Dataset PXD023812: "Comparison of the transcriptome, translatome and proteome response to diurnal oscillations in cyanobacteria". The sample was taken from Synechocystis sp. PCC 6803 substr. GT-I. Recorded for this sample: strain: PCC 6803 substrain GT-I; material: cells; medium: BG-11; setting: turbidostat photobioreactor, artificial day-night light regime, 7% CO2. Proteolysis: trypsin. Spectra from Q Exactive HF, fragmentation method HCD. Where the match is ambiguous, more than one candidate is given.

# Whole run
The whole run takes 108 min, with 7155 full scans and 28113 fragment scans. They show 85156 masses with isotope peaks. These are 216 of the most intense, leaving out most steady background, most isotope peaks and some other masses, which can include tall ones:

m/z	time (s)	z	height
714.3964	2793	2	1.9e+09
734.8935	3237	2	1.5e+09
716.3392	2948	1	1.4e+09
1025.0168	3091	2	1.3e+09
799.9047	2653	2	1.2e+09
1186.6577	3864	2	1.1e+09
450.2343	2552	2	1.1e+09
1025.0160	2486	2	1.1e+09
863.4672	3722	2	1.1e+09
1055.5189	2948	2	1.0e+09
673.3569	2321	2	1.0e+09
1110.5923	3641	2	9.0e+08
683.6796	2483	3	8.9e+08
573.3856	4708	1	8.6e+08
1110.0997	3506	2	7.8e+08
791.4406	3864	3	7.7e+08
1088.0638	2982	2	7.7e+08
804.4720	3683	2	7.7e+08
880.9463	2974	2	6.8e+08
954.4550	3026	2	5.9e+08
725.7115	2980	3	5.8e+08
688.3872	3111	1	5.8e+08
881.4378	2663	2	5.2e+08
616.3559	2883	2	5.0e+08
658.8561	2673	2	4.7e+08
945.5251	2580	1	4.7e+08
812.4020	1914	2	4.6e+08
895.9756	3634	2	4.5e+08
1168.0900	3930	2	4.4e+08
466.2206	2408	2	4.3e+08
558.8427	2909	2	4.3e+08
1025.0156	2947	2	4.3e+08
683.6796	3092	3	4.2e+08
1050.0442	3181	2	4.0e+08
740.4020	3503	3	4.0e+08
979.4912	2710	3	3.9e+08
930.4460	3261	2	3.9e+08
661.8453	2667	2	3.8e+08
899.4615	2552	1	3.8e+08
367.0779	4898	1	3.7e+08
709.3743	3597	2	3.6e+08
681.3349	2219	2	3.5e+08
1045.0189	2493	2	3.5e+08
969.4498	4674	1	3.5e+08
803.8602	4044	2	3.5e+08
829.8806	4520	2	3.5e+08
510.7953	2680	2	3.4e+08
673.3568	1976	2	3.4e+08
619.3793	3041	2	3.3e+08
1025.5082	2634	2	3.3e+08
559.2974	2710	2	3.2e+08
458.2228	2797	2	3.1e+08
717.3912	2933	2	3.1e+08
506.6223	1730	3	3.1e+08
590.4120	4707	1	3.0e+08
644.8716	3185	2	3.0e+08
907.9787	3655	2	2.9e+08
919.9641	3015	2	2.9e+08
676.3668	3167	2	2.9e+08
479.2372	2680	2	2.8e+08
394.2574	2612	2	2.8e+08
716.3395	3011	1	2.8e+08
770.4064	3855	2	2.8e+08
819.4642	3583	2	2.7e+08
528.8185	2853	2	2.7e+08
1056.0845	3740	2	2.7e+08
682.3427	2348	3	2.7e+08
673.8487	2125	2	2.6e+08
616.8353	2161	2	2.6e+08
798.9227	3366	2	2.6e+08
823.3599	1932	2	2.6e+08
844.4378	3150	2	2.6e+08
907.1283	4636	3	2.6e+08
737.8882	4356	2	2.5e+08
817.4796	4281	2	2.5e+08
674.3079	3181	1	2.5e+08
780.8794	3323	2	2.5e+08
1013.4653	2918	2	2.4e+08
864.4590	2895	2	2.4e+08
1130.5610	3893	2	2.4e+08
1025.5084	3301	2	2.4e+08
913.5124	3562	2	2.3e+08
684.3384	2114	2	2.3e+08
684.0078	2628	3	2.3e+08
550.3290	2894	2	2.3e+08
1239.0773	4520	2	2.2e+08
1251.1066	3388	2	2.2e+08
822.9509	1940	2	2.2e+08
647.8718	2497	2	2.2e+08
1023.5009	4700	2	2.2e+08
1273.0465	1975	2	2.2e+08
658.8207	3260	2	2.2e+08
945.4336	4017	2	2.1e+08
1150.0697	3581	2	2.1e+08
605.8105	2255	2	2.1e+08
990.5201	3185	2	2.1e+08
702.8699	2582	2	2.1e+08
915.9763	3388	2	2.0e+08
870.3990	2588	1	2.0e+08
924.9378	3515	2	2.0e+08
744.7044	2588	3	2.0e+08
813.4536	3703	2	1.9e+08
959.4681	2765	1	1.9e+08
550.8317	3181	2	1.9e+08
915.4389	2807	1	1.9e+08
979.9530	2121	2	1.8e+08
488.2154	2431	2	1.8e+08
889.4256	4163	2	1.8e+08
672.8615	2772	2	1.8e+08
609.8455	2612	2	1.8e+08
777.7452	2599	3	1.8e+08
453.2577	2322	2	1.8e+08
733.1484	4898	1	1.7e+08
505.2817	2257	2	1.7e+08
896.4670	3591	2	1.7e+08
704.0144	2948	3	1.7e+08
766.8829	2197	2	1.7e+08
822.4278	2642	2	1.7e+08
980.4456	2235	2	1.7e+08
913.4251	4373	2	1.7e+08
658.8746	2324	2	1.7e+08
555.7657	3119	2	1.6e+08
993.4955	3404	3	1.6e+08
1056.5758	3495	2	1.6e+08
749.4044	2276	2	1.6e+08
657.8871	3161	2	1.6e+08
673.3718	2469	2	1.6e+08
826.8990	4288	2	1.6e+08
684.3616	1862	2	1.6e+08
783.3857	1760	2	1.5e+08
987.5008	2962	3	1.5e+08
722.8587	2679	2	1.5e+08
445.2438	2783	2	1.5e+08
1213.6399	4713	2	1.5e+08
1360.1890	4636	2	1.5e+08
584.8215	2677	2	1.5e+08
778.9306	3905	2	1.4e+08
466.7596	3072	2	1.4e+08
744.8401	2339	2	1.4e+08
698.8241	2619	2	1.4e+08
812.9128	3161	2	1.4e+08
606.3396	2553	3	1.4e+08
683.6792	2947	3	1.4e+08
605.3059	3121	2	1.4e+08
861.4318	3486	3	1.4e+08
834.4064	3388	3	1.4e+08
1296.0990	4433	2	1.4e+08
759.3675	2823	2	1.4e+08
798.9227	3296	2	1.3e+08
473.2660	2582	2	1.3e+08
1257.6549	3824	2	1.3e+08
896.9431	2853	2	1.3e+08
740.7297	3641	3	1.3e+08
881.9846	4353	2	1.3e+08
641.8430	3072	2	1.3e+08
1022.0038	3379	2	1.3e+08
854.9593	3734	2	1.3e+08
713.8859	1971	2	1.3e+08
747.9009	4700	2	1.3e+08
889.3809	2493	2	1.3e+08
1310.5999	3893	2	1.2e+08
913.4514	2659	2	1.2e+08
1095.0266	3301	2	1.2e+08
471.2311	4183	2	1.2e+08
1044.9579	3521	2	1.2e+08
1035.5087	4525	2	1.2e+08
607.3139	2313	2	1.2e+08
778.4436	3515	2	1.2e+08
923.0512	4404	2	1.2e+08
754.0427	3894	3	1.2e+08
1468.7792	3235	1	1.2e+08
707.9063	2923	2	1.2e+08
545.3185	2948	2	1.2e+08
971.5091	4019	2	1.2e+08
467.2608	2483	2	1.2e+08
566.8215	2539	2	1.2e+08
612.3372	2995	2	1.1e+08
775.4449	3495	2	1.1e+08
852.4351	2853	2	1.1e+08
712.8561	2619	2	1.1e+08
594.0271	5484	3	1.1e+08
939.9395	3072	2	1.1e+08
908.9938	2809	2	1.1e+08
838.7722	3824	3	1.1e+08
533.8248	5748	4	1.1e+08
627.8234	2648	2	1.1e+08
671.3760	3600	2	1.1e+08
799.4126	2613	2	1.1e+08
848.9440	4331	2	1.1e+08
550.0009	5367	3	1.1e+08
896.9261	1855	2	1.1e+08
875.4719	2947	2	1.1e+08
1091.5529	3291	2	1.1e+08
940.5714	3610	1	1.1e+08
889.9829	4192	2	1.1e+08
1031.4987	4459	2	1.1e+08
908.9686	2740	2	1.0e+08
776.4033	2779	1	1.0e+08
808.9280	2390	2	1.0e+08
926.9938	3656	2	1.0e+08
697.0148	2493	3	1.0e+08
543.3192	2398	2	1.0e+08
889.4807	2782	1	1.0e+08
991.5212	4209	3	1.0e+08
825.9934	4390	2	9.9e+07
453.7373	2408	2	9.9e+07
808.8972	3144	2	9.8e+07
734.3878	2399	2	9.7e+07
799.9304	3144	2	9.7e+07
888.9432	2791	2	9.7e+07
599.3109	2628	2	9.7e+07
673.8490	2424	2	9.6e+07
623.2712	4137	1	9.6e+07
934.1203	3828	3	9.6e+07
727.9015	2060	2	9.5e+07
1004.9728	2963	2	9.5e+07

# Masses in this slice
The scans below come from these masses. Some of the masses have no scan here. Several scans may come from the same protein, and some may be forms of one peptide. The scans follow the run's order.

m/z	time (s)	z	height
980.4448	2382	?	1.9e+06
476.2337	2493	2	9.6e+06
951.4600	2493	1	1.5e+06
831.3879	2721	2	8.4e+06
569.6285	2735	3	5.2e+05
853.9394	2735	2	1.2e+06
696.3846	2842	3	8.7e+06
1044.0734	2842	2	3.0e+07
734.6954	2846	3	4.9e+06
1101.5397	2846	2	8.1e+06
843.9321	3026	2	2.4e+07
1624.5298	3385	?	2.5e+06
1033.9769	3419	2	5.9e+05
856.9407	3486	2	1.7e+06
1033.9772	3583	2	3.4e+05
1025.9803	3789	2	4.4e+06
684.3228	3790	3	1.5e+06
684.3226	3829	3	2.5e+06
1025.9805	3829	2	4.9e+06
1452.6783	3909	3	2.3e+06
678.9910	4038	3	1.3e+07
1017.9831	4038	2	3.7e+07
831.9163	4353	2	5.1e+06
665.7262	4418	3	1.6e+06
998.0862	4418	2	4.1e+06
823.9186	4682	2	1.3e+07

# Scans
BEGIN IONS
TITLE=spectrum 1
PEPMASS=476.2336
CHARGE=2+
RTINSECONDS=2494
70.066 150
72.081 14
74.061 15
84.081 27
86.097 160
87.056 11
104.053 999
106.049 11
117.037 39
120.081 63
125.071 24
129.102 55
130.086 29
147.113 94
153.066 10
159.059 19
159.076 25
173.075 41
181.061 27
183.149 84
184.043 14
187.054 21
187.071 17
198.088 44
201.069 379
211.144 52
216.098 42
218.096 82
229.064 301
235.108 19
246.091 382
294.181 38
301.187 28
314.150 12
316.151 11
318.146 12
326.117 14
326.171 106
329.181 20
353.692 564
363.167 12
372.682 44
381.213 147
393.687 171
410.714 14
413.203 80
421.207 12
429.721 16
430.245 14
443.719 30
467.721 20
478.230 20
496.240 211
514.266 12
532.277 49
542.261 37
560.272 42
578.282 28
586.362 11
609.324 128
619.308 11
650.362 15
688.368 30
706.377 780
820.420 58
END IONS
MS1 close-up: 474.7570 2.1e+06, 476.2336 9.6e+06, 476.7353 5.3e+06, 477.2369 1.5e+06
Ions assigned: 70.066: Imm-P, 84.081: Imm-K-17, 86.097: Imm-L/I, 87.056: Imm-N, 104.053: Imm-M, 120.081: Imm-F, 129.102: y1-18, 130.086: y1-17, 147.113: y1, 183.149: internal PL-28, 211.144: internal PL, 218.096: a2, 229.064: b2-17, 235.108: internal SF, 246.091: b2, 294.181: y2, 316.151: internal LDS, 326.117: b3-17, 326.171: internal PLD, 353.692: y6^2, 381.213: y3, 410.714: y7^2, 413.203: internal PLDS, 467.721: p-17^2, 478.230: y4-18, 496.240: y4, 560.272: internal PLDSF, 609.324: y5, 688.368: y6-18, 706.377: y6, 820.420: y7
Leading candidate: MNPLDSFK, probability 99%
Source protein: Slr1619 protein (slr1619, P72897)

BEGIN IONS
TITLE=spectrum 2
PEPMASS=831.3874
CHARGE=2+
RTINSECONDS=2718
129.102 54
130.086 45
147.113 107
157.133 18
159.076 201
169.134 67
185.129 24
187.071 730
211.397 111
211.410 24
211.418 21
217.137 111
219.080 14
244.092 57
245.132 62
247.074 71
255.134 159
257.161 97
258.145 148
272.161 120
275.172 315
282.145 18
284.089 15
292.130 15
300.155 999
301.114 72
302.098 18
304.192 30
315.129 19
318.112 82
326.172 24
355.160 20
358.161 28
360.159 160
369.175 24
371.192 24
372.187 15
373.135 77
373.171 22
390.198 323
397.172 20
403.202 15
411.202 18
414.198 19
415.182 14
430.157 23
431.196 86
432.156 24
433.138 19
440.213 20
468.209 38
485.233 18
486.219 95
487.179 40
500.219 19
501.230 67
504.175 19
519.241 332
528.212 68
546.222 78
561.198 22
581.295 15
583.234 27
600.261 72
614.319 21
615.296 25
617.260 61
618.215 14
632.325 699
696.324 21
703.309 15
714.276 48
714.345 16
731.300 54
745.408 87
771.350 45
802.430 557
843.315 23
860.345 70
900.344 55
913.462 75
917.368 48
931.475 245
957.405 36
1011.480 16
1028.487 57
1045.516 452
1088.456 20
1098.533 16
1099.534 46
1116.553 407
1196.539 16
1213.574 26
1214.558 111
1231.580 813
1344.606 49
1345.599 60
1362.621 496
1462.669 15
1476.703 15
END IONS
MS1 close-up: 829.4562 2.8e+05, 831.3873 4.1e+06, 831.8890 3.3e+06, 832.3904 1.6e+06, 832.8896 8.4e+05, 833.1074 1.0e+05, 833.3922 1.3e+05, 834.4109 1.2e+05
Ions assigned: 129.102: y1-18, 130.086: y1-17, 147.113: y1, 157.133: internal AL-28, 159.076: a2, 185.129: internal AL, 187.071: b2, 217.137: internal LM-28, 219.080: internal MD-28, 244.092: internal NE, 245.132: internal LM, 247.074: internal MD, 257.161: y2-18, 258.145: y2-17, 272.161: a3, 275.172: y2, 282.145: b3-18, 300.155: b3, 301.114: internal DAN, 315.129: internal ANE, 318.112: internal MDA, 358.161: internal LED, 360.159: internal LMD, 372.187: y3-18, 373.135: internal EDQ, 373.171: y3-17, 390.198: y3, 403.202: a4, 414.198: internal NEGI, 430.157: internal DANE, 431.196: b4, 432.156: internal MDAN, 486.219: internal LEDQ, 501.230: y4-18, 519.241: y4, 528.212: b5-18, 546.222: b5, 614.319: y5-18, 615.296: y5-17, 617.260: b6, 632.325: y5, 703.309: a7, 714.276: b7-17, 731.300: b7, 745.408: y6, 802.430: y7, 843.315: b8-17, 860.345: b8, 900.344: b9-17, 913.462: y8-18, 917.368: b9, 931.475: y8, 1028.487: y9-17, 1045.516: y9, 1098.533: y10-18, 1099.534: y10-17, 1116.553: y10, 1213.574: y11-18, 1214.558: y11-17, 1231.580: y11, 1344.606: y12-18, 1345.599: y12-17, 1362.621: y12
Leading candidate: DALMDANEGILEDQK, probability 99%
Source protein: Sll1771 protein (sll1771, P73626)

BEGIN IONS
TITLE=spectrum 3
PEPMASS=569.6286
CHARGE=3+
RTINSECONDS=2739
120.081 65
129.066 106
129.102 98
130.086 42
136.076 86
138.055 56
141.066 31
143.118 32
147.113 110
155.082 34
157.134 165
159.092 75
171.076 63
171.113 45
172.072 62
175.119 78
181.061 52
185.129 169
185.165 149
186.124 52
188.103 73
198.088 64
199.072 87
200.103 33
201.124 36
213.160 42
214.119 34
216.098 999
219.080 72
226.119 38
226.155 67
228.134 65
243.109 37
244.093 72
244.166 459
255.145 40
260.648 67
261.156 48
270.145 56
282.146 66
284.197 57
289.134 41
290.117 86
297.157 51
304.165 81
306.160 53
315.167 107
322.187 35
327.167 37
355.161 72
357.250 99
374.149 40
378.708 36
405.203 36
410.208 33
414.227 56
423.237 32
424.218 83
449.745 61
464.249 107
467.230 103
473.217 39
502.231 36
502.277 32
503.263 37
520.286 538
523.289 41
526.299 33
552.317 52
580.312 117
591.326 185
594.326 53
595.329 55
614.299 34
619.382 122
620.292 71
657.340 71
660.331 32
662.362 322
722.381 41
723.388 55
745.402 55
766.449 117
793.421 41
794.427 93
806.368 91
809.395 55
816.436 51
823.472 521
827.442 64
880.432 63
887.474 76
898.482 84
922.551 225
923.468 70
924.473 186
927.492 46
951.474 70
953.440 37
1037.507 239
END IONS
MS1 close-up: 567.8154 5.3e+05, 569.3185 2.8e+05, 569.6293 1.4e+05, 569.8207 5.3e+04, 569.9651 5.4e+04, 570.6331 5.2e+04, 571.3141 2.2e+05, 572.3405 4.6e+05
Ions assigned: 120.081: Imm-F, 157.134: a2, 175.119: y1, 185.129: b2, 260.648: y4^2, 270.145: internal APT, 284.197: b3, 290.117: internal AAM[+15.9949], 322.187: y2, 374.149: internal QNM, 405.203: y7^2, 423.237: y3, 467.230: y9-18^2, 473.217: internal VQNM, 502.277: y4-18, 503.263: y4-17, 520.286: y4, 526.299: b5, 591.326: y5, 657.340: b6, 662.362: y6, 745.402: y7-64, 809.395: y7, 816.436: y8-64, 827.442: b8, 880.432: y8, 887.474: y9-64, 898.482: b9, 951.474: y9
Leading candidate: ALVQNMVAAM[+15.9949]AAPTFR, probability 99%
Source protein: Dihydrolipoamide acetyltransferase component of pyruvate dehydrogenase complex (odhB, P74510)

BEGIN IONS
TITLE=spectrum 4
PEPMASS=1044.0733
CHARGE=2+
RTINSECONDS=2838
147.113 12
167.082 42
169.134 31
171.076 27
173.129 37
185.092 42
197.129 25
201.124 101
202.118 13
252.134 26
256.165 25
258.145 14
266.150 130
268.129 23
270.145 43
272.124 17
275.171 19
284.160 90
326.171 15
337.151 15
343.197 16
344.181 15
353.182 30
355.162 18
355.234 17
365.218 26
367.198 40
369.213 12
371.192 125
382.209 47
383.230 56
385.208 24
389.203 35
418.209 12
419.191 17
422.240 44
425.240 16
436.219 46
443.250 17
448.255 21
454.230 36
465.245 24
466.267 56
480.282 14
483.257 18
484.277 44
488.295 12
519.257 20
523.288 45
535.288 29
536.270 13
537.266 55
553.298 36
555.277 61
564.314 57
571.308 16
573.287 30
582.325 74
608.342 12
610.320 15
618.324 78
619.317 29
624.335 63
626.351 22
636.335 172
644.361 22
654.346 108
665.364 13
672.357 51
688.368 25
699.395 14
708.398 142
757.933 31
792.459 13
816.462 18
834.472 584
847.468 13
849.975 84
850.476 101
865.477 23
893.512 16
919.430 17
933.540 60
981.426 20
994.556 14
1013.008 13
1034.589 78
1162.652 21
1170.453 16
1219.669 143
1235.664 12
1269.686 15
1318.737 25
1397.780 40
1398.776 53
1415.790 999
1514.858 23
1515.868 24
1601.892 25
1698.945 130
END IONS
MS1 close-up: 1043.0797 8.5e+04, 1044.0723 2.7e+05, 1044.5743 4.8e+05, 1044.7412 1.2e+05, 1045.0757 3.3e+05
Ions assigned: 147.113: y1, 167.082: internal PS-18, 169.134: internal VP-28, 173.129: a2, 185.092: internal PS, 197.129: internal VP, 201.124: b2, 258.145: y2-17, 266.150: internal PSV-18, 270.145: b3-18, 275.171: y2, 284.160: internal PSV, 371.192: b4-18, 382.209: internal PVGQ, 383.230: internal SVPV, 385.208: internal TPSV, 389.203: b4, 422.240: y3, 480.282: internal PSVPV, 483.257: internal PVGQT, 523.288: y4, 555.277: b6-18, 573.287: b6, 582.325: internal PVGQTV, 624.335: y5, 644.361: a7, 654.346: b7-18, 672.357: b7, 688.368: internal PLTTFQ, 699.395: y13-18^2, 708.398: y13^2, 757.933: y14^2, 816.462: y7-18, 834.472: y7, 849.975: y16^2, 850.476: y16^2 M+1, 933.540: y8, 1034.589: y9, 1162.652: y10, 1219.669: y11, 1235.664: b13-18, 1318.737: y12, 1397.780: y13-18, 1398.776: y13-18 M+1, 1415.790: y13, 1514.858: y14, 1515.868: y14 M+1, 1601.892: y15, 1698.945: y16
Leading candidate: VTSTPSVPVGQTVPLTTFQK, probability 99%
Source protein: Dihydrolipoamide acetyltransferase component of pyruvate dehydrogenase complex (odhB, P74510)

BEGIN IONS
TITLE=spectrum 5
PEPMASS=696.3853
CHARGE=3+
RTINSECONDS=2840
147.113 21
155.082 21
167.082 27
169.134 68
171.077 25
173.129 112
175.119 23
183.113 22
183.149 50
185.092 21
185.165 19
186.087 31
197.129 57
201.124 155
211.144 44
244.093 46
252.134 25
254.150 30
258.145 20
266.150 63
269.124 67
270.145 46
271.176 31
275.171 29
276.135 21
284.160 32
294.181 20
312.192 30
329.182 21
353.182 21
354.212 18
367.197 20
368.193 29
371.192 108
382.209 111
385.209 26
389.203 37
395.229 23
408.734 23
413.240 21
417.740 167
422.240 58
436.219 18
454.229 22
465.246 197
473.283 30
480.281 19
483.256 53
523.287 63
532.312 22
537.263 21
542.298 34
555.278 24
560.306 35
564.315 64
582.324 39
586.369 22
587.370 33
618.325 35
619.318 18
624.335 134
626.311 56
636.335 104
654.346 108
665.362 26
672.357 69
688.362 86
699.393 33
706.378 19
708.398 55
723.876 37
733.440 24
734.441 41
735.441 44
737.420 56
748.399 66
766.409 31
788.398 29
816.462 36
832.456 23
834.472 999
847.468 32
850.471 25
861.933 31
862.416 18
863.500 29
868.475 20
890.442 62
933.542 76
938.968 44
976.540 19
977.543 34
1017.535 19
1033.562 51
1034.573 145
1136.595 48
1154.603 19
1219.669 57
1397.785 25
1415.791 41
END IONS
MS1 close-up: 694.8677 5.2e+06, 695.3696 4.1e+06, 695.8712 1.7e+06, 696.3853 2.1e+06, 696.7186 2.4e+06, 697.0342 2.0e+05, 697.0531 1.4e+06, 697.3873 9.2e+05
The same neutral mass as scan 4, at another charge and at about the same time. The peaks in common include scan 4's y3, y4, y5, y7, y8, y11, y13 and y13^2.
Ions assigned: 147.113: y1, 167.082: internal PS-18, 169.134: internal VP-28, 173.129: a2, 183.113: b2-18, 183.149: internal PL-28, 185.092: internal PS, 186.087: internal GQ, 197.129: internal VP, 201.124: b2, 211.144: internal PL, 254.150: internal PVG, 258.145: y2-17, 266.150: internal PSV-18, 270.145: b3-18, 275.171: y2, 276.135: internal FQ, 284.160: internal PSV, 294.181: internal PLT-18, 312.192: internal PLT, 329.182: internal QTV, 371.192: b4-18, 382.209: internal PVGQ, 385.209: internal TPSV, 389.203: b4, 408.734: y7-18^2, 413.240: internal PLTT, 417.740: y7^2, 422.240: y3, 480.281: internal PSVPV, 483.256: internal PVGQT, 523.287: y4, 555.278: b6-18, 560.306: internal PLTTF, 582.324: internal PVGQTV, 624.335: y5, 654.346: b7-18, 672.357: b7, 688.362: internal PLTTFQ, 699.393: y13-18^2, 708.398: y13^2, 737.420: y6, 816.462: y7-18, 834.472: y7, 850.471: b9-18, 868.475: b9, 933.542: y8, 1136.595: b12-18, 1154.603: b12, 1219.669: y11, 1397.785: y13-18, 1415.791: y13
Leading candidate: VTSTPSVPVGQTVPLTTFQK, probability 99%
Source protein: Dihydrolipoamide acetyltransferase component of pyruvate dehydrogenase complex (odhB, P74510)
Apparently also in the isolation window: GEGLGNQFLANIR [z=2] - 175.119: y1, 244.093: b3, 473.283: y4, 586.369: y5, 733.440: y6

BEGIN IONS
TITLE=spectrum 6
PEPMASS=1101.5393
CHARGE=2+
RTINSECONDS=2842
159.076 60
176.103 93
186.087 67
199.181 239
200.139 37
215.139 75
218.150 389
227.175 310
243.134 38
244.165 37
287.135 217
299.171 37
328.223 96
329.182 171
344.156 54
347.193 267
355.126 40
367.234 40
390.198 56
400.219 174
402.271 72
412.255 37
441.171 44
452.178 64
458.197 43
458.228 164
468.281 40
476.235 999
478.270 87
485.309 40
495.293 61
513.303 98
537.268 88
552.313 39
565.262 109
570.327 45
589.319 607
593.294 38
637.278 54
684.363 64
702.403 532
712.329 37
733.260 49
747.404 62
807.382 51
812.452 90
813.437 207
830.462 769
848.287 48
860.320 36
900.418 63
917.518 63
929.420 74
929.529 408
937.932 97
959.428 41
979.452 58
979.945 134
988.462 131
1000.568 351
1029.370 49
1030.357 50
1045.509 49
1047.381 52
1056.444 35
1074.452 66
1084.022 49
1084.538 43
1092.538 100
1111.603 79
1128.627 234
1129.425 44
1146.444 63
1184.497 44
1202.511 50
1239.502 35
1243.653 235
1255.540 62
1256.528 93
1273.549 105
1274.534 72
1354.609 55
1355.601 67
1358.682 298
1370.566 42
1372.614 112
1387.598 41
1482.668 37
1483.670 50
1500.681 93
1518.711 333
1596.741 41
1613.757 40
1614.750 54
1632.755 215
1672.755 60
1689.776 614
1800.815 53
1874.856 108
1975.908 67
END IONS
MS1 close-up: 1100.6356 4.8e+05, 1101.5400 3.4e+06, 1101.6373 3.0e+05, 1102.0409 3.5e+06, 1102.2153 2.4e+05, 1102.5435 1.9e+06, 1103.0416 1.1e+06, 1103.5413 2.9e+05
Ions assigned: 159.076: internal TG, 186.087: internal GQ, 199.181: a2, 200.139: y2-18, 215.139: internal LT, 218.150: y2, 227.175: b2, 243.134: internal IE, 287.135: internal TGQ, 299.171: internal QAV, 328.223: b3, 329.182: y3-18, 344.156: internal TGQG, 347.193: y3, 367.234: b4-18, 400.219: internal LTGQ, 412.255: internal AVQL, 458.228: y4-18, 476.235: y4, 485.309: a5, 495.293: b5-18, 513.303: b5, 552.313: b6-18, 570.327: b6, 589.319: y5, 684.363: b7, 702.403: y6, 812.452: y7-18, 813.437: y7-17, 830.462: y7, 900.418: y16-18^2, 929.420: y17-17^2, 929.529: y8, 937.932: y17^2, 959.428: b9, 979.452: y18-18^2, 979.945: y18-17^2, 988.462: y18^2, 1000.568: y9, 1056.444: b10-18, 1074.452: b10, 1092.538: p-18^2, 1111.603: y10-17, 1128.627: y10, 1184.497: b11-18, 1202.511: b11, 1243.653: y11, 1255.540: b12-18, 1256.528: b12-17, 1273.549: b12, 1354.609: b13-18, 1355.601: b13-17, 1358.682: y12, 1372.614: b13, 1482.668: b14-18, 1483.670: b14-18 M+1, 1500.681: b14, 1518.711: y13, 1596.741: b15-17, 1613.757: b15, 1614.750: y14-18, 1632.755: y14, 1672.755: y15-17, 1689.776: y15, 1800.815: y16-17, 1874.856: y17, 1975.908: y18
Leading candidate: ILTGQGNC[+57.0215]DDQAVQLIEEAK, probability 99%
Source protein: Sll1771 protein (sll1771, P73626)

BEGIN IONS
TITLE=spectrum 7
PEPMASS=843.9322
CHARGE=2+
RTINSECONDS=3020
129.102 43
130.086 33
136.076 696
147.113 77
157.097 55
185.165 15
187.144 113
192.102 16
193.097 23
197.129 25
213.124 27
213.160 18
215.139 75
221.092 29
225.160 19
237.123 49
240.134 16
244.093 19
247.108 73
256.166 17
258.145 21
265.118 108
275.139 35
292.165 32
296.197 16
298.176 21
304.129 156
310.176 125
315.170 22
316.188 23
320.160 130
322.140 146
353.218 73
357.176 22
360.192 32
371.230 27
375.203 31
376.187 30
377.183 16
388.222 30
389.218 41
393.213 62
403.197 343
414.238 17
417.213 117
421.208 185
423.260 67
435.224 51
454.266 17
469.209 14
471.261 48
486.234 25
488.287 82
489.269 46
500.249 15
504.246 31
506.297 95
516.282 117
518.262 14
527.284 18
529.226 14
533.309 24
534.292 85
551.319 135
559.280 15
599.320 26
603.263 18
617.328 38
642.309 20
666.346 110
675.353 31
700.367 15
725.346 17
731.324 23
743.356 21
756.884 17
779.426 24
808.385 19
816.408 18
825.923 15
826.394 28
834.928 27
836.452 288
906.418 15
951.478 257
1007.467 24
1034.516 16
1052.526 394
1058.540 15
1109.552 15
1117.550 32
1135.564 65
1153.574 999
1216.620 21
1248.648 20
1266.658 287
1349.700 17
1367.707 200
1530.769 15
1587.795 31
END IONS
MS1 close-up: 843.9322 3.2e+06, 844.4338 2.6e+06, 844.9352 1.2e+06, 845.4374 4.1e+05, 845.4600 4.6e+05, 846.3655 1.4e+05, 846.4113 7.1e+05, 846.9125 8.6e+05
Ions assigned: 129.102: a2, 130.086: y1-17, 136.076: Imm-Y, 147.113: y1, 157.097: b2, 187.144: internal TI-28, 193.097: internal GY-28, 197.129: internal TI-18, 215.139: internal TI, 221.092: internal GY, 237.123: internal YT-28, 244.093: internal DQ, 247.108: internal YT-18, 265.118: internal YT, 292.165: a3, 298.176: internal TIT-18, 304.129: internal GYT-18, 310.176: y2, 316.188: internal TIT, 320.160: b3, 322.140: internal GYT, 357.176: internal LDQ, 393.213: a4, 403.197: b4-18, 421.208: b4, 423.260: y3, 435.224: internal GYTI, 506.297: a5, 516.282: b5-18, 533.309: y4-18, 534.292: b5, 551.319: y4, 617.328: b6-18, 666.346: y5, 675.353: y12-18^2, 756.884: y13-18^2, 779.426: y6, 834.928: p-18^2, 836.452: y7, 951.478: y8, 1034.516: y9-18, 1052.526: y9, 1135.564: y10-18, 1153.574: y10, 1248.648: y11-18, 1266.658: y11, 1349.700: y12-18, 1367.707: y12, 1530.769: y13, 1587.795: y14
Leading candidate: VGYTITTDGLDQLYK, probability 99%
Source protein: Dihydrolipoamide acetyltransferase component of pyruvate dehydrogenase complex (odhB, P74510)

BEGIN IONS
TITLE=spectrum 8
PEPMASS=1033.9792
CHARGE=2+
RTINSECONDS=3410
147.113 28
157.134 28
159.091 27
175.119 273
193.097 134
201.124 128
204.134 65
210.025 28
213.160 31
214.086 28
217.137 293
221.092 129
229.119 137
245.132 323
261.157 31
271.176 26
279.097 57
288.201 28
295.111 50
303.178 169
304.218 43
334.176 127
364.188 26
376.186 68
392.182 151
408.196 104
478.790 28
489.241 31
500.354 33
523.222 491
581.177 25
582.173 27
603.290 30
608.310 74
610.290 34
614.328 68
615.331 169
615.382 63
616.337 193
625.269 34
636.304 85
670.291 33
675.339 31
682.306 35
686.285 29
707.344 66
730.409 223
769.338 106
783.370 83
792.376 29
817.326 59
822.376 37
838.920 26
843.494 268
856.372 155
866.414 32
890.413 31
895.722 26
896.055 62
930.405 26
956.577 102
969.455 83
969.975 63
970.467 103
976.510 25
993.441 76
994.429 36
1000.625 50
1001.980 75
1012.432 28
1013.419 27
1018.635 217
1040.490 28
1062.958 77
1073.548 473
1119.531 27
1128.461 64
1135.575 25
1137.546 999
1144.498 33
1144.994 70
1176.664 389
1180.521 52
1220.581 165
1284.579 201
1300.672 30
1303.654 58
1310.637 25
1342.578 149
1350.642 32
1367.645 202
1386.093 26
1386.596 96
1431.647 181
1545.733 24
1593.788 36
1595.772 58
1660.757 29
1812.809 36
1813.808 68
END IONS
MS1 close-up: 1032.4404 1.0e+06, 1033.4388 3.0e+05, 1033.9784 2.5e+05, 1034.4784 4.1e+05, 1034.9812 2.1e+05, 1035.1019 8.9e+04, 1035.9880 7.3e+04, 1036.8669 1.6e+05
Ions assigned: 147.113: y1, 204.134: y2, 217.137: a2, 245.132: b2, 376.186: internal DIF, 392.182: internal IYD, 408.196: b3, 523.222: b4, 608.310: a5, 636.304: b5, 682.306: y6, 769.338: y7, 783.370: b6, 792.376: y8-64, 856.372: y8, 866.414: b7-64, 930.405: b7, 969.455: y9, 1001.980: p-64^2, 1040.490: y10, 1073.548: y11-64, 1119.531: y11-18, 1137.546: y11, 1220.581: y12-64, 1284.579: y12, 1367.645: b12-18, 1431.647: y13
Leading candidate: MIYDIFM[+15.9949]PALSSTM[+15.9949]TEGK, probability 99%
Source protein: Dihydrolipoamide acetyltransferase component of pyruvate dehydrogenase complex (odhB, P74510)

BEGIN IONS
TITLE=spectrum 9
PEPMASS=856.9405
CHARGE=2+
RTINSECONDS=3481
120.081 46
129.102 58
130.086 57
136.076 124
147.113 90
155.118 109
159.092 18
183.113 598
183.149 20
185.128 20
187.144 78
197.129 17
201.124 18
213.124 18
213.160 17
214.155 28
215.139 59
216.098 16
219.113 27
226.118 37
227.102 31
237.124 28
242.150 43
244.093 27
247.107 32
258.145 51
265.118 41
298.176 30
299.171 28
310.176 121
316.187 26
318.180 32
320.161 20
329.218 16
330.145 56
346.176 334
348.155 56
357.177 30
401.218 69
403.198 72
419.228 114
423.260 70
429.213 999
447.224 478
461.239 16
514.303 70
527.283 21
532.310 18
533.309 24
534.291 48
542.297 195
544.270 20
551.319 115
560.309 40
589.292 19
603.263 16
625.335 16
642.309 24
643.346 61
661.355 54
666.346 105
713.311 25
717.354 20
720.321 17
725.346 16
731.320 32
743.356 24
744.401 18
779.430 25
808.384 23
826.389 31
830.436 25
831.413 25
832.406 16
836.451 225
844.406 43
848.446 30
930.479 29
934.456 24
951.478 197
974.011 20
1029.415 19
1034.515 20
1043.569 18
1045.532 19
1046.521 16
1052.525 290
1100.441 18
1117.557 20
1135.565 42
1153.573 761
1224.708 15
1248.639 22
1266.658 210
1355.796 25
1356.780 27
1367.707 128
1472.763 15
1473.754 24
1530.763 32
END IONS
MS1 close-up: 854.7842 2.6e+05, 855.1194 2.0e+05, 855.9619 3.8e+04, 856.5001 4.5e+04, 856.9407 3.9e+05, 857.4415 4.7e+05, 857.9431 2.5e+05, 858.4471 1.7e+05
Against scan 7, the neutral mass is about 26.02 Da heavier. Shared peaks include scan 7's y6, y7, y8, y9, y10, y11, y12 and y13. Shifted by that mass: that scan's b2 to 183.113, b3 to 346.176, b4 to 447.224, b5 to 560.309.
Ions assigned: 129.102: y1-18, 130.086: y1-17, 136.076: Imm-Y, 147.113: y1, 155.118: a2, 183.113: b2, 187.144: internal TI-28, 197.129: internal TI-18, 214.155: internal QL-28, 215.139: internal TI, 216.098: internal DQ-28, 237.124: internal YT-28, 242.150: internal QL, 244.093: internal DQ, 247.107: internal YT-18, 265.118: internal YT, 298.176: internal TIT-18, 310.176: y2, 316.187: internal TIT, 318.180: a3, 346.176: b3, 357.177: internal LDQ, 419.228: a4, 423.260: y3, 429.213: b4-18, 447.224: b4, 532.310: a5, 533.309: y4-18, 534.291: y4-17, 542.297: b5-18, 551.319: y4, 560.309: b5, 643.346: b6-18, 661.355: b6, 666.346: y5, 779.430: y6, 836.451: y7, 934.456: b9, 951.478: y8, 1034.515: y9-18, 1052.525: y9, 1135.565: y10-18, 1153.573: y10, 1248.639: y11-18, 1266.658: y11, 1367.707: y12, 1530.763: y13
Leading candidate: [+26.0157]-VGYTITTDGLDQLYK, probability 90%
Source protein: Dihydrolipoamide acetyltransferase component of pyruvate dehydrogenase complex (odhB, P74510)

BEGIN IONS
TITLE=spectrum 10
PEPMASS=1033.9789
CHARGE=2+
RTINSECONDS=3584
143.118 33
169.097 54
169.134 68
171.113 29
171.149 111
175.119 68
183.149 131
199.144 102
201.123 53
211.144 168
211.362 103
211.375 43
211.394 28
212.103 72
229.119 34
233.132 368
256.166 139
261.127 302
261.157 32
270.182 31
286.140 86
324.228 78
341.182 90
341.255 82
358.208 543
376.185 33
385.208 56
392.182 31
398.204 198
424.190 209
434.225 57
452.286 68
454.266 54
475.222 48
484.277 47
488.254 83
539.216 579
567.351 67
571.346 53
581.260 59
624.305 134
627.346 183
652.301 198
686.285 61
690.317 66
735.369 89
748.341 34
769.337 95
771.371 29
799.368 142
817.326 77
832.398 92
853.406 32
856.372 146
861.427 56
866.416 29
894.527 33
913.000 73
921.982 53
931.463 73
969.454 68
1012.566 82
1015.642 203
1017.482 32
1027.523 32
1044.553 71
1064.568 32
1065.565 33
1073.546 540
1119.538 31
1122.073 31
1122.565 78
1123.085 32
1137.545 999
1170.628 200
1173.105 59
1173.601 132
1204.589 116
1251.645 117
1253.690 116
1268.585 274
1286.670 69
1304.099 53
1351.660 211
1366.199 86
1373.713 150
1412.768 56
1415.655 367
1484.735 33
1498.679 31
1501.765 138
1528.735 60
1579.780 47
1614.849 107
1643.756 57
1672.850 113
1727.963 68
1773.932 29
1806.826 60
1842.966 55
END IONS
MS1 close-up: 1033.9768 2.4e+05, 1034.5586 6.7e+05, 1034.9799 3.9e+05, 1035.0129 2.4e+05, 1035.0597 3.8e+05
The same precursor as scan 8, but 3 min later. A modification may sit on another residue here, which would move the fragments between the two sites. The peaks in common include that scan's y7, y8, y9 and y11.
Ions assigned: 233.132: a2, 261.127: b2, 376.185: internal DIF, 392.182: internal IYD, 424.190: b3, 434.225: y4, 475.222: b4-64, 539.216: b4, 581.260: y5, 624.305: a5, 652.301: b5, 735.369: b6-64, 769.337: y7, 771.371: a6, 799.368: b6, 856.372: y8, 866.416: b7-64, 969.454: y9, 1073.546: y11-64, 1119.538: y11-18, 1137.545: y11, 1204.589: y12-64, 1268.585: y12, 1351.660: y13-64, 1415.655: y13, 1528.735: y14, 1643.756: y15, 1806.826: y16
Leading candidate: M[+15.9949]IYDIFMPALSSTM[+15.9949]TEGK, probability 99%
Source protein: Dihydrolipoamide acetyltransferase component of pyruvate dehydrogenase complex (odhB, P74510)

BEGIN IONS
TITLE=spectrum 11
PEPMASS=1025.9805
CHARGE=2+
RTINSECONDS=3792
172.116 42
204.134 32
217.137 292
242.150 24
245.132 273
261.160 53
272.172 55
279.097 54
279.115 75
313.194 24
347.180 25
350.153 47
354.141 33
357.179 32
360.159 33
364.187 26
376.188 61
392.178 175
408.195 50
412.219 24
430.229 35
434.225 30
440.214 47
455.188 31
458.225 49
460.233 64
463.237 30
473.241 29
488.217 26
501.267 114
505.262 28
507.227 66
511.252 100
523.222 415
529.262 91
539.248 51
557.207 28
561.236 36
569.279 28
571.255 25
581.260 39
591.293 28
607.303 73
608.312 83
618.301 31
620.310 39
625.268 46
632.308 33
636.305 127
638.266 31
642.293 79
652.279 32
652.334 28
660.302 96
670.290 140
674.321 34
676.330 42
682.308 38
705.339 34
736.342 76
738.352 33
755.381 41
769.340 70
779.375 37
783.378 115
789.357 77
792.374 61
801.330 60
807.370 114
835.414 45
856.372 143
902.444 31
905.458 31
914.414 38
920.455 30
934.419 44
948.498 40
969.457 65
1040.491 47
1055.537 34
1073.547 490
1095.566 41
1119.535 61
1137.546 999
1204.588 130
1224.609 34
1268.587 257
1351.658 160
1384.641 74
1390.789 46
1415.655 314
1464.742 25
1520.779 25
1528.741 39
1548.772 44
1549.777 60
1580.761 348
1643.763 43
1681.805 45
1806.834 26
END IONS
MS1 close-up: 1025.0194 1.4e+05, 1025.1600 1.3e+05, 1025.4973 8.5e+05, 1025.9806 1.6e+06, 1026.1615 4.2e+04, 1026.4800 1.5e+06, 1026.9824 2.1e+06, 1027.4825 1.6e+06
Relative to scan 10, this peptide measures about 16.00 Da lighter. Recurring here: scan 10's y8, y9, y11, y12, y13, y14, y15 and y16. Moved by the same mass: that scan's b2 to 245.132, b3 to 408.195, b4 to 523.222, b5 to 636.305, b6 to 783.378.
Ions assigned: 204.134: y2, 217.137: a2, 245.132: b2, 261.160: internal IF, 279.097: internal YD, 279.115: internal FM, 376.188: internal DIF, 392.178: internal IYD, 408.195: b3, 434.225: y4, 505.262: internal IYDI, 507.227: internal DIFM, 523.222: b4, 539.248: internal YDIF, 569.279: y11^2, 581.260: y5, 608.312: a5, 618.301: b5-18, 636.305: b5, 682.308: y6, 705.339: y7-64, 755.381: a6, 769.340: y7, 783.378: b6, 792.374: y8-64, 856.372: y8, 905.458: y9-64, 914.414: b7, 969.457: y9, 1040.491: y10, 1073.547: y11-64, 1119.535: y11-18, 1137.546: y11, 1204.588: y12-64, 1268.587: y12, 1351.658: y13-64, 1415.655: y13, 1464.742: y14-64, 1528.741: y14, 1643.763: y15, 1806.834: y16
Leading candidate: MIYDIFMPALSSTM[+15.9949]TEGK, probability 99%
Source protein: Dihydrolipoamide acetyltransferase component of pyruvate dehydrogenase complex (odhB, P74510)

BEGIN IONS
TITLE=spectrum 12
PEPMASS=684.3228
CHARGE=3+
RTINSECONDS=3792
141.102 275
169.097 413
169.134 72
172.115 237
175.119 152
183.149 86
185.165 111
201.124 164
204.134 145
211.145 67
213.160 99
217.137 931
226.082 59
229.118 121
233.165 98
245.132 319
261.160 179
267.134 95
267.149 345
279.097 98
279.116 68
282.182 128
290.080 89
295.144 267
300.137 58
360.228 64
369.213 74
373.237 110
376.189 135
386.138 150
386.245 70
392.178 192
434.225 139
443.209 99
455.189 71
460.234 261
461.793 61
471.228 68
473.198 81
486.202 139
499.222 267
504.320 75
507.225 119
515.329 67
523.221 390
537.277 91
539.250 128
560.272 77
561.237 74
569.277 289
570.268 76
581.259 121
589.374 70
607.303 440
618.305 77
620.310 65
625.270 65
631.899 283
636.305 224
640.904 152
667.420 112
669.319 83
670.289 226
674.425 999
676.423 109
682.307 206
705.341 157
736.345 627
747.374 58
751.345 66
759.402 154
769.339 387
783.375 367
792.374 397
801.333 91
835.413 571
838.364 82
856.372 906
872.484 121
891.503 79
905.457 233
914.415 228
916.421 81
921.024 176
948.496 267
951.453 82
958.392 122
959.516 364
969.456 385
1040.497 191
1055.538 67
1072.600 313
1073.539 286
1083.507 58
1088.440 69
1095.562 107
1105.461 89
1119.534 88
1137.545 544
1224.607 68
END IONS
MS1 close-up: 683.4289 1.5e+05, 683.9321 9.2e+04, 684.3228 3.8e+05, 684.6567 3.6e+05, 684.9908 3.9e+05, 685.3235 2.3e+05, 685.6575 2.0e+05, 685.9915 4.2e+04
Same neutral mass as scan 11, at another charge and at about the same time. Shared peaks include that scan's y5, y6, y7, y8, y9, y10, y11 and y11^2.
Ions assigned: 204.134: y2, 217.137: a2, 245.132: b2, 282.182: internal PAL, 300.137: internal MPA, 369.213: internal PALS, 376.189: internal DIF, 434.225: y4, 507.225: internal DIFM, 523.221: b4, 537.277: y11-64^2, 539.250: internal YDIF, 560.272: y11-18^2, 569.277: y11^2, 581.259: y5, 618.305: y6-64, 636.305: b5, 682.307: y6, 705.341: y7-64, 769.339: y7, 783.375: b6, 792.374: y8-64, 838.364: y8-18, 856.372: y8, 905.457: y9-64, 914.415: b7, 951.453: y9-18, 969.456: y9, 1040.497: y10, 1119.534: y11-18, 1137.545: y11
Leading candidate: MIYDIFMPALSSTM[+15.9949]TEGK, probability 99%
Source protein: Dihydrolipoamide acetyltransferase component of pyruvate dehydrogenase complex (odhB, P74510)

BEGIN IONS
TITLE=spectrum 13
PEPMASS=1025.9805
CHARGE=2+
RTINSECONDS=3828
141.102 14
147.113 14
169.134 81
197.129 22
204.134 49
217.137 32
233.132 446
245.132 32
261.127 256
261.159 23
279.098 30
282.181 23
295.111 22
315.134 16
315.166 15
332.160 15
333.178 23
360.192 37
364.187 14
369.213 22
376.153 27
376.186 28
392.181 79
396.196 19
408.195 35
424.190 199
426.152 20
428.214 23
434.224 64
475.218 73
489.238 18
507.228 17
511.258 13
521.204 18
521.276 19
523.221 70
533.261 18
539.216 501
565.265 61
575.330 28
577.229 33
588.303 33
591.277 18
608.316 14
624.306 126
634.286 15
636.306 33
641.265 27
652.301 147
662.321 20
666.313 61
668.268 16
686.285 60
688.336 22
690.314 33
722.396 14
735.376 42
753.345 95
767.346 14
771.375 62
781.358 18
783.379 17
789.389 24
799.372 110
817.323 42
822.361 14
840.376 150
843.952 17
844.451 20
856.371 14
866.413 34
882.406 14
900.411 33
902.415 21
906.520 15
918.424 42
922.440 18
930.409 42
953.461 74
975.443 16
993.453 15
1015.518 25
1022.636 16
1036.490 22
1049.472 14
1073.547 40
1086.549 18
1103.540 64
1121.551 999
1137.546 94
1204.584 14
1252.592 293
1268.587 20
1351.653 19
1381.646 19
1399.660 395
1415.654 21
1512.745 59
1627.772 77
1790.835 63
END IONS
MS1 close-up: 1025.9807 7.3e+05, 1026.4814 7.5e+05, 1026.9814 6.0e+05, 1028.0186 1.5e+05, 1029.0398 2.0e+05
Compared with scan 10, this peptide measures about 16.00 Da lighter. Shared peaks include that scan's b2, b3, b4, b5, b6 and y4. Shifted by that mass: scan 10's y5 to 565.265, y7 to 753.345, y8 to 840.376, y9 to 953.461, y11 to 1121.551.
Ions assigned: 147.113: y1, 197.129: b2-64, 204.134: y2, 233.132: a2, 261.127: b2, 261.159: internal IF, 279.098: internal YD, 282.181: internal PAL, 315.166: y3-18, 333.178: y3, 360.192: b3-64, 369.213: internal PALS, 376.186: internal DIF, 392.181: internal IYD, 396.196: a3, 424.190: b3, 434.224: y4, 475.218: b4-64, 507.228: internal DIFM, 521.204: b4-18, 539.216: b4, 565.265: y5, 588.303: b5-64, 624.306: a5, 634.286: b5-18, 652.301: b5, 666.313: y6, 735.376: b6-64, 753.345: y7, 771.375: a6, 781.358: b6-18, 799.372: b6, 822.361: y8-18, 840.376: y8, 866.413: b7-64, 902.415: a7, 930.409: b7, 953.461: y9, 1103.540: y11-18, 1121.551: y11, 1252.592: y12, 1381.646: y13-18, 1399.660: y13, 1512.745: y14, 1627.772: y15, 1790.835: y16
Leading candidate: M[+15.9949]IYDIFMPALSSTMTEGK, probability 99%
Source protein: Dihydrolipoamide acetyltransferase component of pyruvate dehydrogenase complex (odhB, P74510)

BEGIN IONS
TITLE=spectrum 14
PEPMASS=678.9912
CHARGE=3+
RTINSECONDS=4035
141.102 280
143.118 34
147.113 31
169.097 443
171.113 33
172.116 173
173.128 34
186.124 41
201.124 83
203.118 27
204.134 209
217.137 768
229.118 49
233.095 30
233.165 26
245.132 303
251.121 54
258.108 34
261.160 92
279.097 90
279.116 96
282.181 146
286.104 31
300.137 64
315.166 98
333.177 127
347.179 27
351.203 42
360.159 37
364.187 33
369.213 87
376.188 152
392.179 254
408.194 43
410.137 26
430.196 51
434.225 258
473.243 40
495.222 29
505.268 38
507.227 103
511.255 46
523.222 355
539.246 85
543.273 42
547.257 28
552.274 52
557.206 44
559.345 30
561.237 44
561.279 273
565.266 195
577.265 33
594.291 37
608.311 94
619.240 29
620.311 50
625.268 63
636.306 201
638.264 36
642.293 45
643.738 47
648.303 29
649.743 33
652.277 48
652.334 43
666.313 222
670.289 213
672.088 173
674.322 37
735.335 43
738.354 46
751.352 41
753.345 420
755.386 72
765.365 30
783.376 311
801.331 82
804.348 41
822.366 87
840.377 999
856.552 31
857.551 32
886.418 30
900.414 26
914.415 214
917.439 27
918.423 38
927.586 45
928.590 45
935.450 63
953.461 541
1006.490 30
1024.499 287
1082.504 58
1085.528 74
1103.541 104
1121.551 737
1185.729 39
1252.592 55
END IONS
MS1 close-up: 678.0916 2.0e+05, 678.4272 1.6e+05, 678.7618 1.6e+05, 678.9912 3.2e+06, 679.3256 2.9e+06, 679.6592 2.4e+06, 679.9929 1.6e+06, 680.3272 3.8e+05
Against scan 11, this peptide measures about 15.99 Da lighter. Recurring here: scan 11's b2, b3, b4, b5, b6, b7, y2 and y4. Moved by the same mass: that scan's y5 to 565.266, y6 to 666.313, y7 to 753.345, y8 to 840.377, y9 to 953.461.
Ions assigned: 141.102: internal PA-28, 147.113: y1, 169.097: internal PA, 173.128: internal LS-28, 186.124: y2-18, 201.124: internal LS, 204.134: y2, 217.137: a2, 229.118: internal DI, 233.095: internal TM, 233.165: internal IF-28, 245.132: b2, 251.121: internal FM-28, 261.160: internal IF, 279.097: internal YD, 279.116: internal FM, 282.181: internal PAL, 300.137: internal MPA, 315.166: y3-18, 333.177: y3, 369.213: internal PALS, 376.188: internal DIF, 392.179: internal IYD, 408.194: b3, 434.225: y4, 505.268: internal IYDI, 507.227: internal DIFM, 523.222: b4, 539.246: internal YDIF, 547.257: y5-18, 552.274: y11-18^2, 561.279: y11^2, 565.266: y5, 608.311: a5, 636.306: b5, 648.303: y6-18, 666.313: y6, 735.335: y7-18, 753.345: y7, 765.365: b6-18, 783.376: b6, 822.366: y8-18, 840.377: y8, 886.418: a7, 914.415: b7, 935.450: y9-18, 953.461: y9, 1006.490: y10-18, 1024.499: y10, 1082.504: b9, 1103.541: y11-18, 1121.551: y11, 1252.592: y12
Leading candidate: MIYDIFMPALSSTMTEGK, probability 99%
Source protein: Dihydrolipoamide acetyltransferase component of pyruvate dehydrogenase complex (odhB, P74510)

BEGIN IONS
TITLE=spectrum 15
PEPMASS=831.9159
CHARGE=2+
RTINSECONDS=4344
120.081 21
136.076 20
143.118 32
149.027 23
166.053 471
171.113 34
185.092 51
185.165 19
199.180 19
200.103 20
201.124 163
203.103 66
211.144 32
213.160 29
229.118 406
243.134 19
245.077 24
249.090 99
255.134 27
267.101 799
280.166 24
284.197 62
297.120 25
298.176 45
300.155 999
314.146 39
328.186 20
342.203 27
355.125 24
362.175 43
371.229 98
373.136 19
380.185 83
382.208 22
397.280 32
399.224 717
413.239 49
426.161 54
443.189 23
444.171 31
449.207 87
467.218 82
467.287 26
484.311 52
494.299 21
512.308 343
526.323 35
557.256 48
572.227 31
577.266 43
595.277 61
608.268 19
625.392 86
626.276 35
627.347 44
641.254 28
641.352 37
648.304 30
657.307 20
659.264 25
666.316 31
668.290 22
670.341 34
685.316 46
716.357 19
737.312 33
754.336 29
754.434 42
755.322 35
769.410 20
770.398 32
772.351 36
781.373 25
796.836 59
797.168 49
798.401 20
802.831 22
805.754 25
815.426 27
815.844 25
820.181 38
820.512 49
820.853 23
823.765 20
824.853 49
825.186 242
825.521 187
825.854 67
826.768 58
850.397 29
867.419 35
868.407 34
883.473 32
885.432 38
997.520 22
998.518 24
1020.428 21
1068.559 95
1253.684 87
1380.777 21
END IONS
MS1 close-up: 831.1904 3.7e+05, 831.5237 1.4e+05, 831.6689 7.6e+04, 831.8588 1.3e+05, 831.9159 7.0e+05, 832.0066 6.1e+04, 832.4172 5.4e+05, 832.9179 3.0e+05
Ions assigned: 143.118: internal AV-28, 166.053: y1, 171.113: internal AV, 185.165: internal VI-28, 200.103: internal AQ, 201.124: a2, 203.103: y2-64, 213.160: internal VI, 229.118: b2, 243.134: internal IE, 249.090: y2-18, 267.101: y2, 284.197: internal LAV, 300.155: b3, 314.146: internal NAQ, 355.125: internal EEN-18, 362.175: y3-18, 371.229: a4, 373.136: internal EEN, 380.185: y3, 397.280: internal LAVI, 399.224: b4, 443.189: internal ENAQ, 444.171: internal EENA, 449.207: y4-18, 467.218: y4, 484.311: a5, 494.299: b5-18, 512.308: b5, 577.266: y5-18, 595.277: y5, 625.392: b6, 648.304: y6-18, 666.316: y6, 716.357: y7-64, 754.434: b7, 883.473: b8, 997.520: b9, 998.518: b9 M+1, 1020.428: y9-18, 1068.559: b10
Leading candidate: DLAVIIEENAQSLTM[+15.9949], probability 99%
Source protein: Dihydrolipoamide acetyltransferase component of pyruvate dehydrogenase complex (odhB, P74510)

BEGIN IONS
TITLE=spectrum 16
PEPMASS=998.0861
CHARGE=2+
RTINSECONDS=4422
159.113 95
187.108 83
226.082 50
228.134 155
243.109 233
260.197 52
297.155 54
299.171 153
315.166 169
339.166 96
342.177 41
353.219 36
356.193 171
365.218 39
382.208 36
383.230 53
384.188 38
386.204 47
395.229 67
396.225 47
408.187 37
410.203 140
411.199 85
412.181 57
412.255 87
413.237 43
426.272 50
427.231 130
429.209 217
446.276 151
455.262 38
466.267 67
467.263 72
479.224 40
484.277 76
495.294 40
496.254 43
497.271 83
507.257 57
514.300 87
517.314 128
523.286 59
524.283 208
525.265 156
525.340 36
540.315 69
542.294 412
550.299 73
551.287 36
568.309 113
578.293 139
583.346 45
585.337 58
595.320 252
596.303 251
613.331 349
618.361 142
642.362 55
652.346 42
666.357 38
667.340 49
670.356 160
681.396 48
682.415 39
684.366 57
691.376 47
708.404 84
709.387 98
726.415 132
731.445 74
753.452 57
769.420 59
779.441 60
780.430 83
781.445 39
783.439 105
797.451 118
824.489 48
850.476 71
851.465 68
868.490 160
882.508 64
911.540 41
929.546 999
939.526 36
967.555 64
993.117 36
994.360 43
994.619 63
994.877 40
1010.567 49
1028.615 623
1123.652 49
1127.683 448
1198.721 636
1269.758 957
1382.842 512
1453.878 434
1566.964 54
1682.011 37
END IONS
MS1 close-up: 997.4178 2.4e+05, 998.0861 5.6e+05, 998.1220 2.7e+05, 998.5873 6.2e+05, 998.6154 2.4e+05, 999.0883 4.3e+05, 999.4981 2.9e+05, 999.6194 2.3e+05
Ions assigned: 159.113: a2, 187.108: b2, 228.134: internal VQ, 243.109: internal QN, 260.197: y2, 297.155: b3-18, 299.171: internal NLA, 315.166: b3, 342.177: internal VQN, 356.193: internal QNL, 411.199: b4-18, 412.181: b4-17, 412.255: internal NLAI, 413.237: internal PTLT, 427.231: internal QNLA, 429.209: b4, 446.276: y3, 455.262: internal VQNL, 484.277: internal PTLTA, 514.300: a5, 517.314: y4, 524.283: b5-18, 525.265: b5-17, 542.294: b5, 585.337: a6, 595.320: b6-18, 596.303: b6-17, 613.331: b6, 618.361: y5, 670.356: internal PTLTAW, 708.404: b7-18, 709.387: b7-17, 726.415: b7, 731.445: y6, 779.441: b8-18, 780.430: b8-17, 797.451: b8, 850.476: b9-18, 851.465: b9-17, 868.490: b9, 911.540: y8-18, 929.546: y8, 967.555: b10, 1028.615: y9, 1127.683: y10, 1198.721: y11, 1269.758: y12, 1382.842: y13, 1453.878: y14, 1566.964: y15
Leading candidate: SVQNLAIAAVVPTLTAWIK, probability 99%
Source protein: Proline--tRNA ligase (proS, P73942)

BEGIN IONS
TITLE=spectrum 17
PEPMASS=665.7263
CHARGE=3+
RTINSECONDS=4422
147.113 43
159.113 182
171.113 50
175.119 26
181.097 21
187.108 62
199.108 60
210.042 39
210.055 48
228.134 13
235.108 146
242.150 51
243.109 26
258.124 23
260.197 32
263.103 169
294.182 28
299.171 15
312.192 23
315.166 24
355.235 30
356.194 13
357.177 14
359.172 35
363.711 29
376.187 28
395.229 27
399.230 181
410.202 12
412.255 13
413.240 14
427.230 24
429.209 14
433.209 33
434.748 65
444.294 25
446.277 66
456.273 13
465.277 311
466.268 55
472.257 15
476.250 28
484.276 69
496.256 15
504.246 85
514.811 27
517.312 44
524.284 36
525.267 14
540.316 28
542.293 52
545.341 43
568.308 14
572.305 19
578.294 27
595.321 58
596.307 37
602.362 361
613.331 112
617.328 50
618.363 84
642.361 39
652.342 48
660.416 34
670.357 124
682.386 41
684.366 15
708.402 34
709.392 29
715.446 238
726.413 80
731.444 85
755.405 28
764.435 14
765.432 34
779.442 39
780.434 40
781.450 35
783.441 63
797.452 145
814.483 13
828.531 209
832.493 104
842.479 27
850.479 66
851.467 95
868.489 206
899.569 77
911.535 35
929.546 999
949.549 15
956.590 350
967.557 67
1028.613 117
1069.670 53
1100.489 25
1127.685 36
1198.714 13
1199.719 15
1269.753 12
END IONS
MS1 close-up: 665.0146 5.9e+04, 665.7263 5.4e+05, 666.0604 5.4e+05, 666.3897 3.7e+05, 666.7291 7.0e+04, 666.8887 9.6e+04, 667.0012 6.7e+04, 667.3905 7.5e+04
Same neutral mass as scan 16, in a different charge state and at about the same time. The peaks in common include scan 16's y4, y5, y6, y8, y9, y10, y11 and y12.
Ions assigned: 147.113: y1, 159.113: a2, 171.113: internal AV, 181.097: internal PT-18, 187.108: b2, 199.108: internal PT, 228.134: internal VQ, 242.150: internal AAV, 243.109: internal QN, 258.124: internal AW, 260.197: y2, 294.182: internal PTL-18, 299.171: internal NLA, 312.192: internal PTL, 315.166: b3, 355.235: internal IAAV, 356.194: internal QNL, 359.172: internal TAW, 412.255: internal NLAI, 413.240: internal PTLT, 427.230: internal QNLA, 429.209: b4, 446.277: y3, 456.273: y8-18^2, 465.277: y8^2, 472.257: internal LTAW, 484.276: internal PTLTA, 514.811: y9^2, 517.312: y4, 524.284: b5-18, 525.267: b5-17, 542.293: b5, 595.321: b6-18, 596.307: b6-17, 613.331: b6, 618.363: y5, 670.357: internal PTLTAW, 708.402: b7-18, 709.392: b7-17, 726.413: b7, 731.444: y6, 779.442: b8-18, 797.452: b8, 814.483: y7-18, 832.493: y7, 850.479: b9-18, 851.467: b9-17, 868.489: b9, 911.535: y8-18, 929.546: y8, 949.549: b10-18, 967.557: b10, 1028.613: y9, 1127.685: y10, 1198.714: y11, 1199.719: y11 M+1, 1269.753: y12
Leading candidate: SVQNLAIAAVVPTLTAWIK, probability 99%
Source protein: Proline--tRNA ligase (proS, P73942)

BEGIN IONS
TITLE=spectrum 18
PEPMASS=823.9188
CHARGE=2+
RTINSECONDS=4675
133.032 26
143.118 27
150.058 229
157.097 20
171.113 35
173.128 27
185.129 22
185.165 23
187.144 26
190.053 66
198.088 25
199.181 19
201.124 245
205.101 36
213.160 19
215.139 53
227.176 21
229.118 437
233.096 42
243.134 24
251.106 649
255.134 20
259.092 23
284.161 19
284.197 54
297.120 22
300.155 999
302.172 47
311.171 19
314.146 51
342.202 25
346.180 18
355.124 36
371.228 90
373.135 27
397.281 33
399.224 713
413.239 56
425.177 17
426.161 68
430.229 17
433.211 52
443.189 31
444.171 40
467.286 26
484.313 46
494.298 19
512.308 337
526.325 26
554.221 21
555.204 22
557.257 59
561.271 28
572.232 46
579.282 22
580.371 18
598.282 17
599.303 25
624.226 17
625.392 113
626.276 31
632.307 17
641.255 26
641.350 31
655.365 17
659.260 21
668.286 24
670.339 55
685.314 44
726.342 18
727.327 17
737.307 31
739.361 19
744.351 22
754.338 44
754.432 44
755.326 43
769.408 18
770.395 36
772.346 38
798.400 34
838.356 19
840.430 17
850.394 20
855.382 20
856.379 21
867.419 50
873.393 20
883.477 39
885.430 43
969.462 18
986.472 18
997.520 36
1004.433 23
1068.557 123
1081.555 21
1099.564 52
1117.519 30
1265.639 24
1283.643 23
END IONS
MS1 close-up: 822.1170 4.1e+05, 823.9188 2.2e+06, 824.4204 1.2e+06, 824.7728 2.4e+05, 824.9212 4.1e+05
Relative to scan 15, the neutral mass is about 15.99 Da lighter. Recurring here: scan 15's b3, b4, b5, b6, b7, b8, b9 and b10. Moved by the same mass: that scan's y1 to 150.058, y2 to 251.106, y5 to 579.282.
Ions assigned: 143.118: internal AV-28, 150.058: y1, 171.113: internal AV, 185.129: internal LA, 185.165: internal VI-28, 187.144: internal LT-28, 199.181: internal II-28, 201.124: a2, 213.160: internal VI, 215.139: internal LT, 227.176: internal II, 229.118: b2, 233.096: y2-18, 243.134: internal IE, 251.106: y2, 259.092: internal EE, 284.161: internal SLT-18, 284.197: internal LAV, 300.155: b3, 302.172: internal SLT, 314.146: internal NAQ, 346.180: y3-18, 355.124: internal EEN-18, 371.228: a4, 373.135: internal EEN, 397.281: internal LAVI, 399.224: b4, 430.229: internal QSLT, 433.211: y4-18, 443.189: internal ENAQ, 444.171: internal EENA, 484.313: a5, 494.298: b5-18, 512.308: b5, 561.271: y5-18, 579.282: y5, 625.392: b6, 632.307: y6-18, 754.432: b7, 883.477: b8, 997.520: b9, 1004.433: y9-18, 1068.557: b10, 1117.519: y10-18, 1265.639: b12-18, 1283.643: b12
Leading candidate: DLAVIIEENAQSLTM, probability 99%
Source protein: Dihydrolipoamide acetyltransferase component of pyruvate dehydrogenase complex (odhB, P74510)

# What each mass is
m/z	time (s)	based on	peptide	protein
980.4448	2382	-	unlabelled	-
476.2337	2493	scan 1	MNPLDSFK	Slr1619 protein (P72897)
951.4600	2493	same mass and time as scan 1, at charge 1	MNPLDSFK	Slr1619 protein (P72897)
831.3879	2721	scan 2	DALMDANEGILEDQK	Sll1771 protein (P73626)
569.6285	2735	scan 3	ALVQNMVAAM[+15.9949]AAPTFR	odhB
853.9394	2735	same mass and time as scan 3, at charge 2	ALVQNMVAAM[+15.9949]AAPTFR	odhB
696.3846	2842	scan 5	VTSTPSVPVGQTVPLTTFQK	odhB
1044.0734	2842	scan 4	VTSTPSVPVGQTVPLTTFQK	odhB
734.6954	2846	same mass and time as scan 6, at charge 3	ILTGQGNC[+57.0215]DDQAVQLIEEAK	Sll1771 protein (P73626)
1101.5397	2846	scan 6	ILTGQGNC[+57.0215]DDQAVQLIEEAK	Sll1771 protein (P73626)
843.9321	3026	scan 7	VGYTITTDGLDQLYK	odhB
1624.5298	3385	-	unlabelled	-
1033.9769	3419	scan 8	MIYDIFM[+15.9949]PALSSTM[+15.9949]TEGK	odhB
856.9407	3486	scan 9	[+26.0157]-VGYTITTDGLDQLYK	odhB
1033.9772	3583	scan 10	M[+15.9949]IYDIFMPALSSTM[+15.9949]TEGK	odhB
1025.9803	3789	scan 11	MIYDIFMPALSSTM[+15.9949]TEGK	odhB
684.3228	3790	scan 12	MIYDIFMPALSSTM[+15.9949]TEGK	odhB
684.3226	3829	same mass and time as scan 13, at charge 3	M[+15.9949]IYDIFMPALSSTMTEGK	odhB
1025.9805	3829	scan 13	M[+15.9949]IYDIFMPALSSTMTEGK	odhB
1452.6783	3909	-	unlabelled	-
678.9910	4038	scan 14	MIYDIFMPALSSTMTEGK	odhB
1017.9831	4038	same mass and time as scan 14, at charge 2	MIYDIFMPALSSTMTEGK	odhB
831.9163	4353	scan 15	DLAVIIEENAQSLTM[+15.9949]	odhB
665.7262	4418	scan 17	SVQNLAIAAVVPTLTAWIK	proS
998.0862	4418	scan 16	SVQNLAIAAVVPTLTAWIK	proS
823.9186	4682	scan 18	DLAVIIEENAQSLTM	odhB

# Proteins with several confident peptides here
- Scans 2 and 6: 2 peptides of Sll1771 protein (sll1771, P73626). These scans cover residues 82-96 and 213-232 of its 254 residues.
- Scans 3, 4, 5, 7, 8, 9, 10, 11, 12, 13, 14, 15 and 18: 5 peptides of Dihydrolipoamide acetyltransferase component of pyruvate dehydrogenase complex (odhB, P74510). These scans cover residues 1-18, 202-252 and 419-433 of its 433 residues.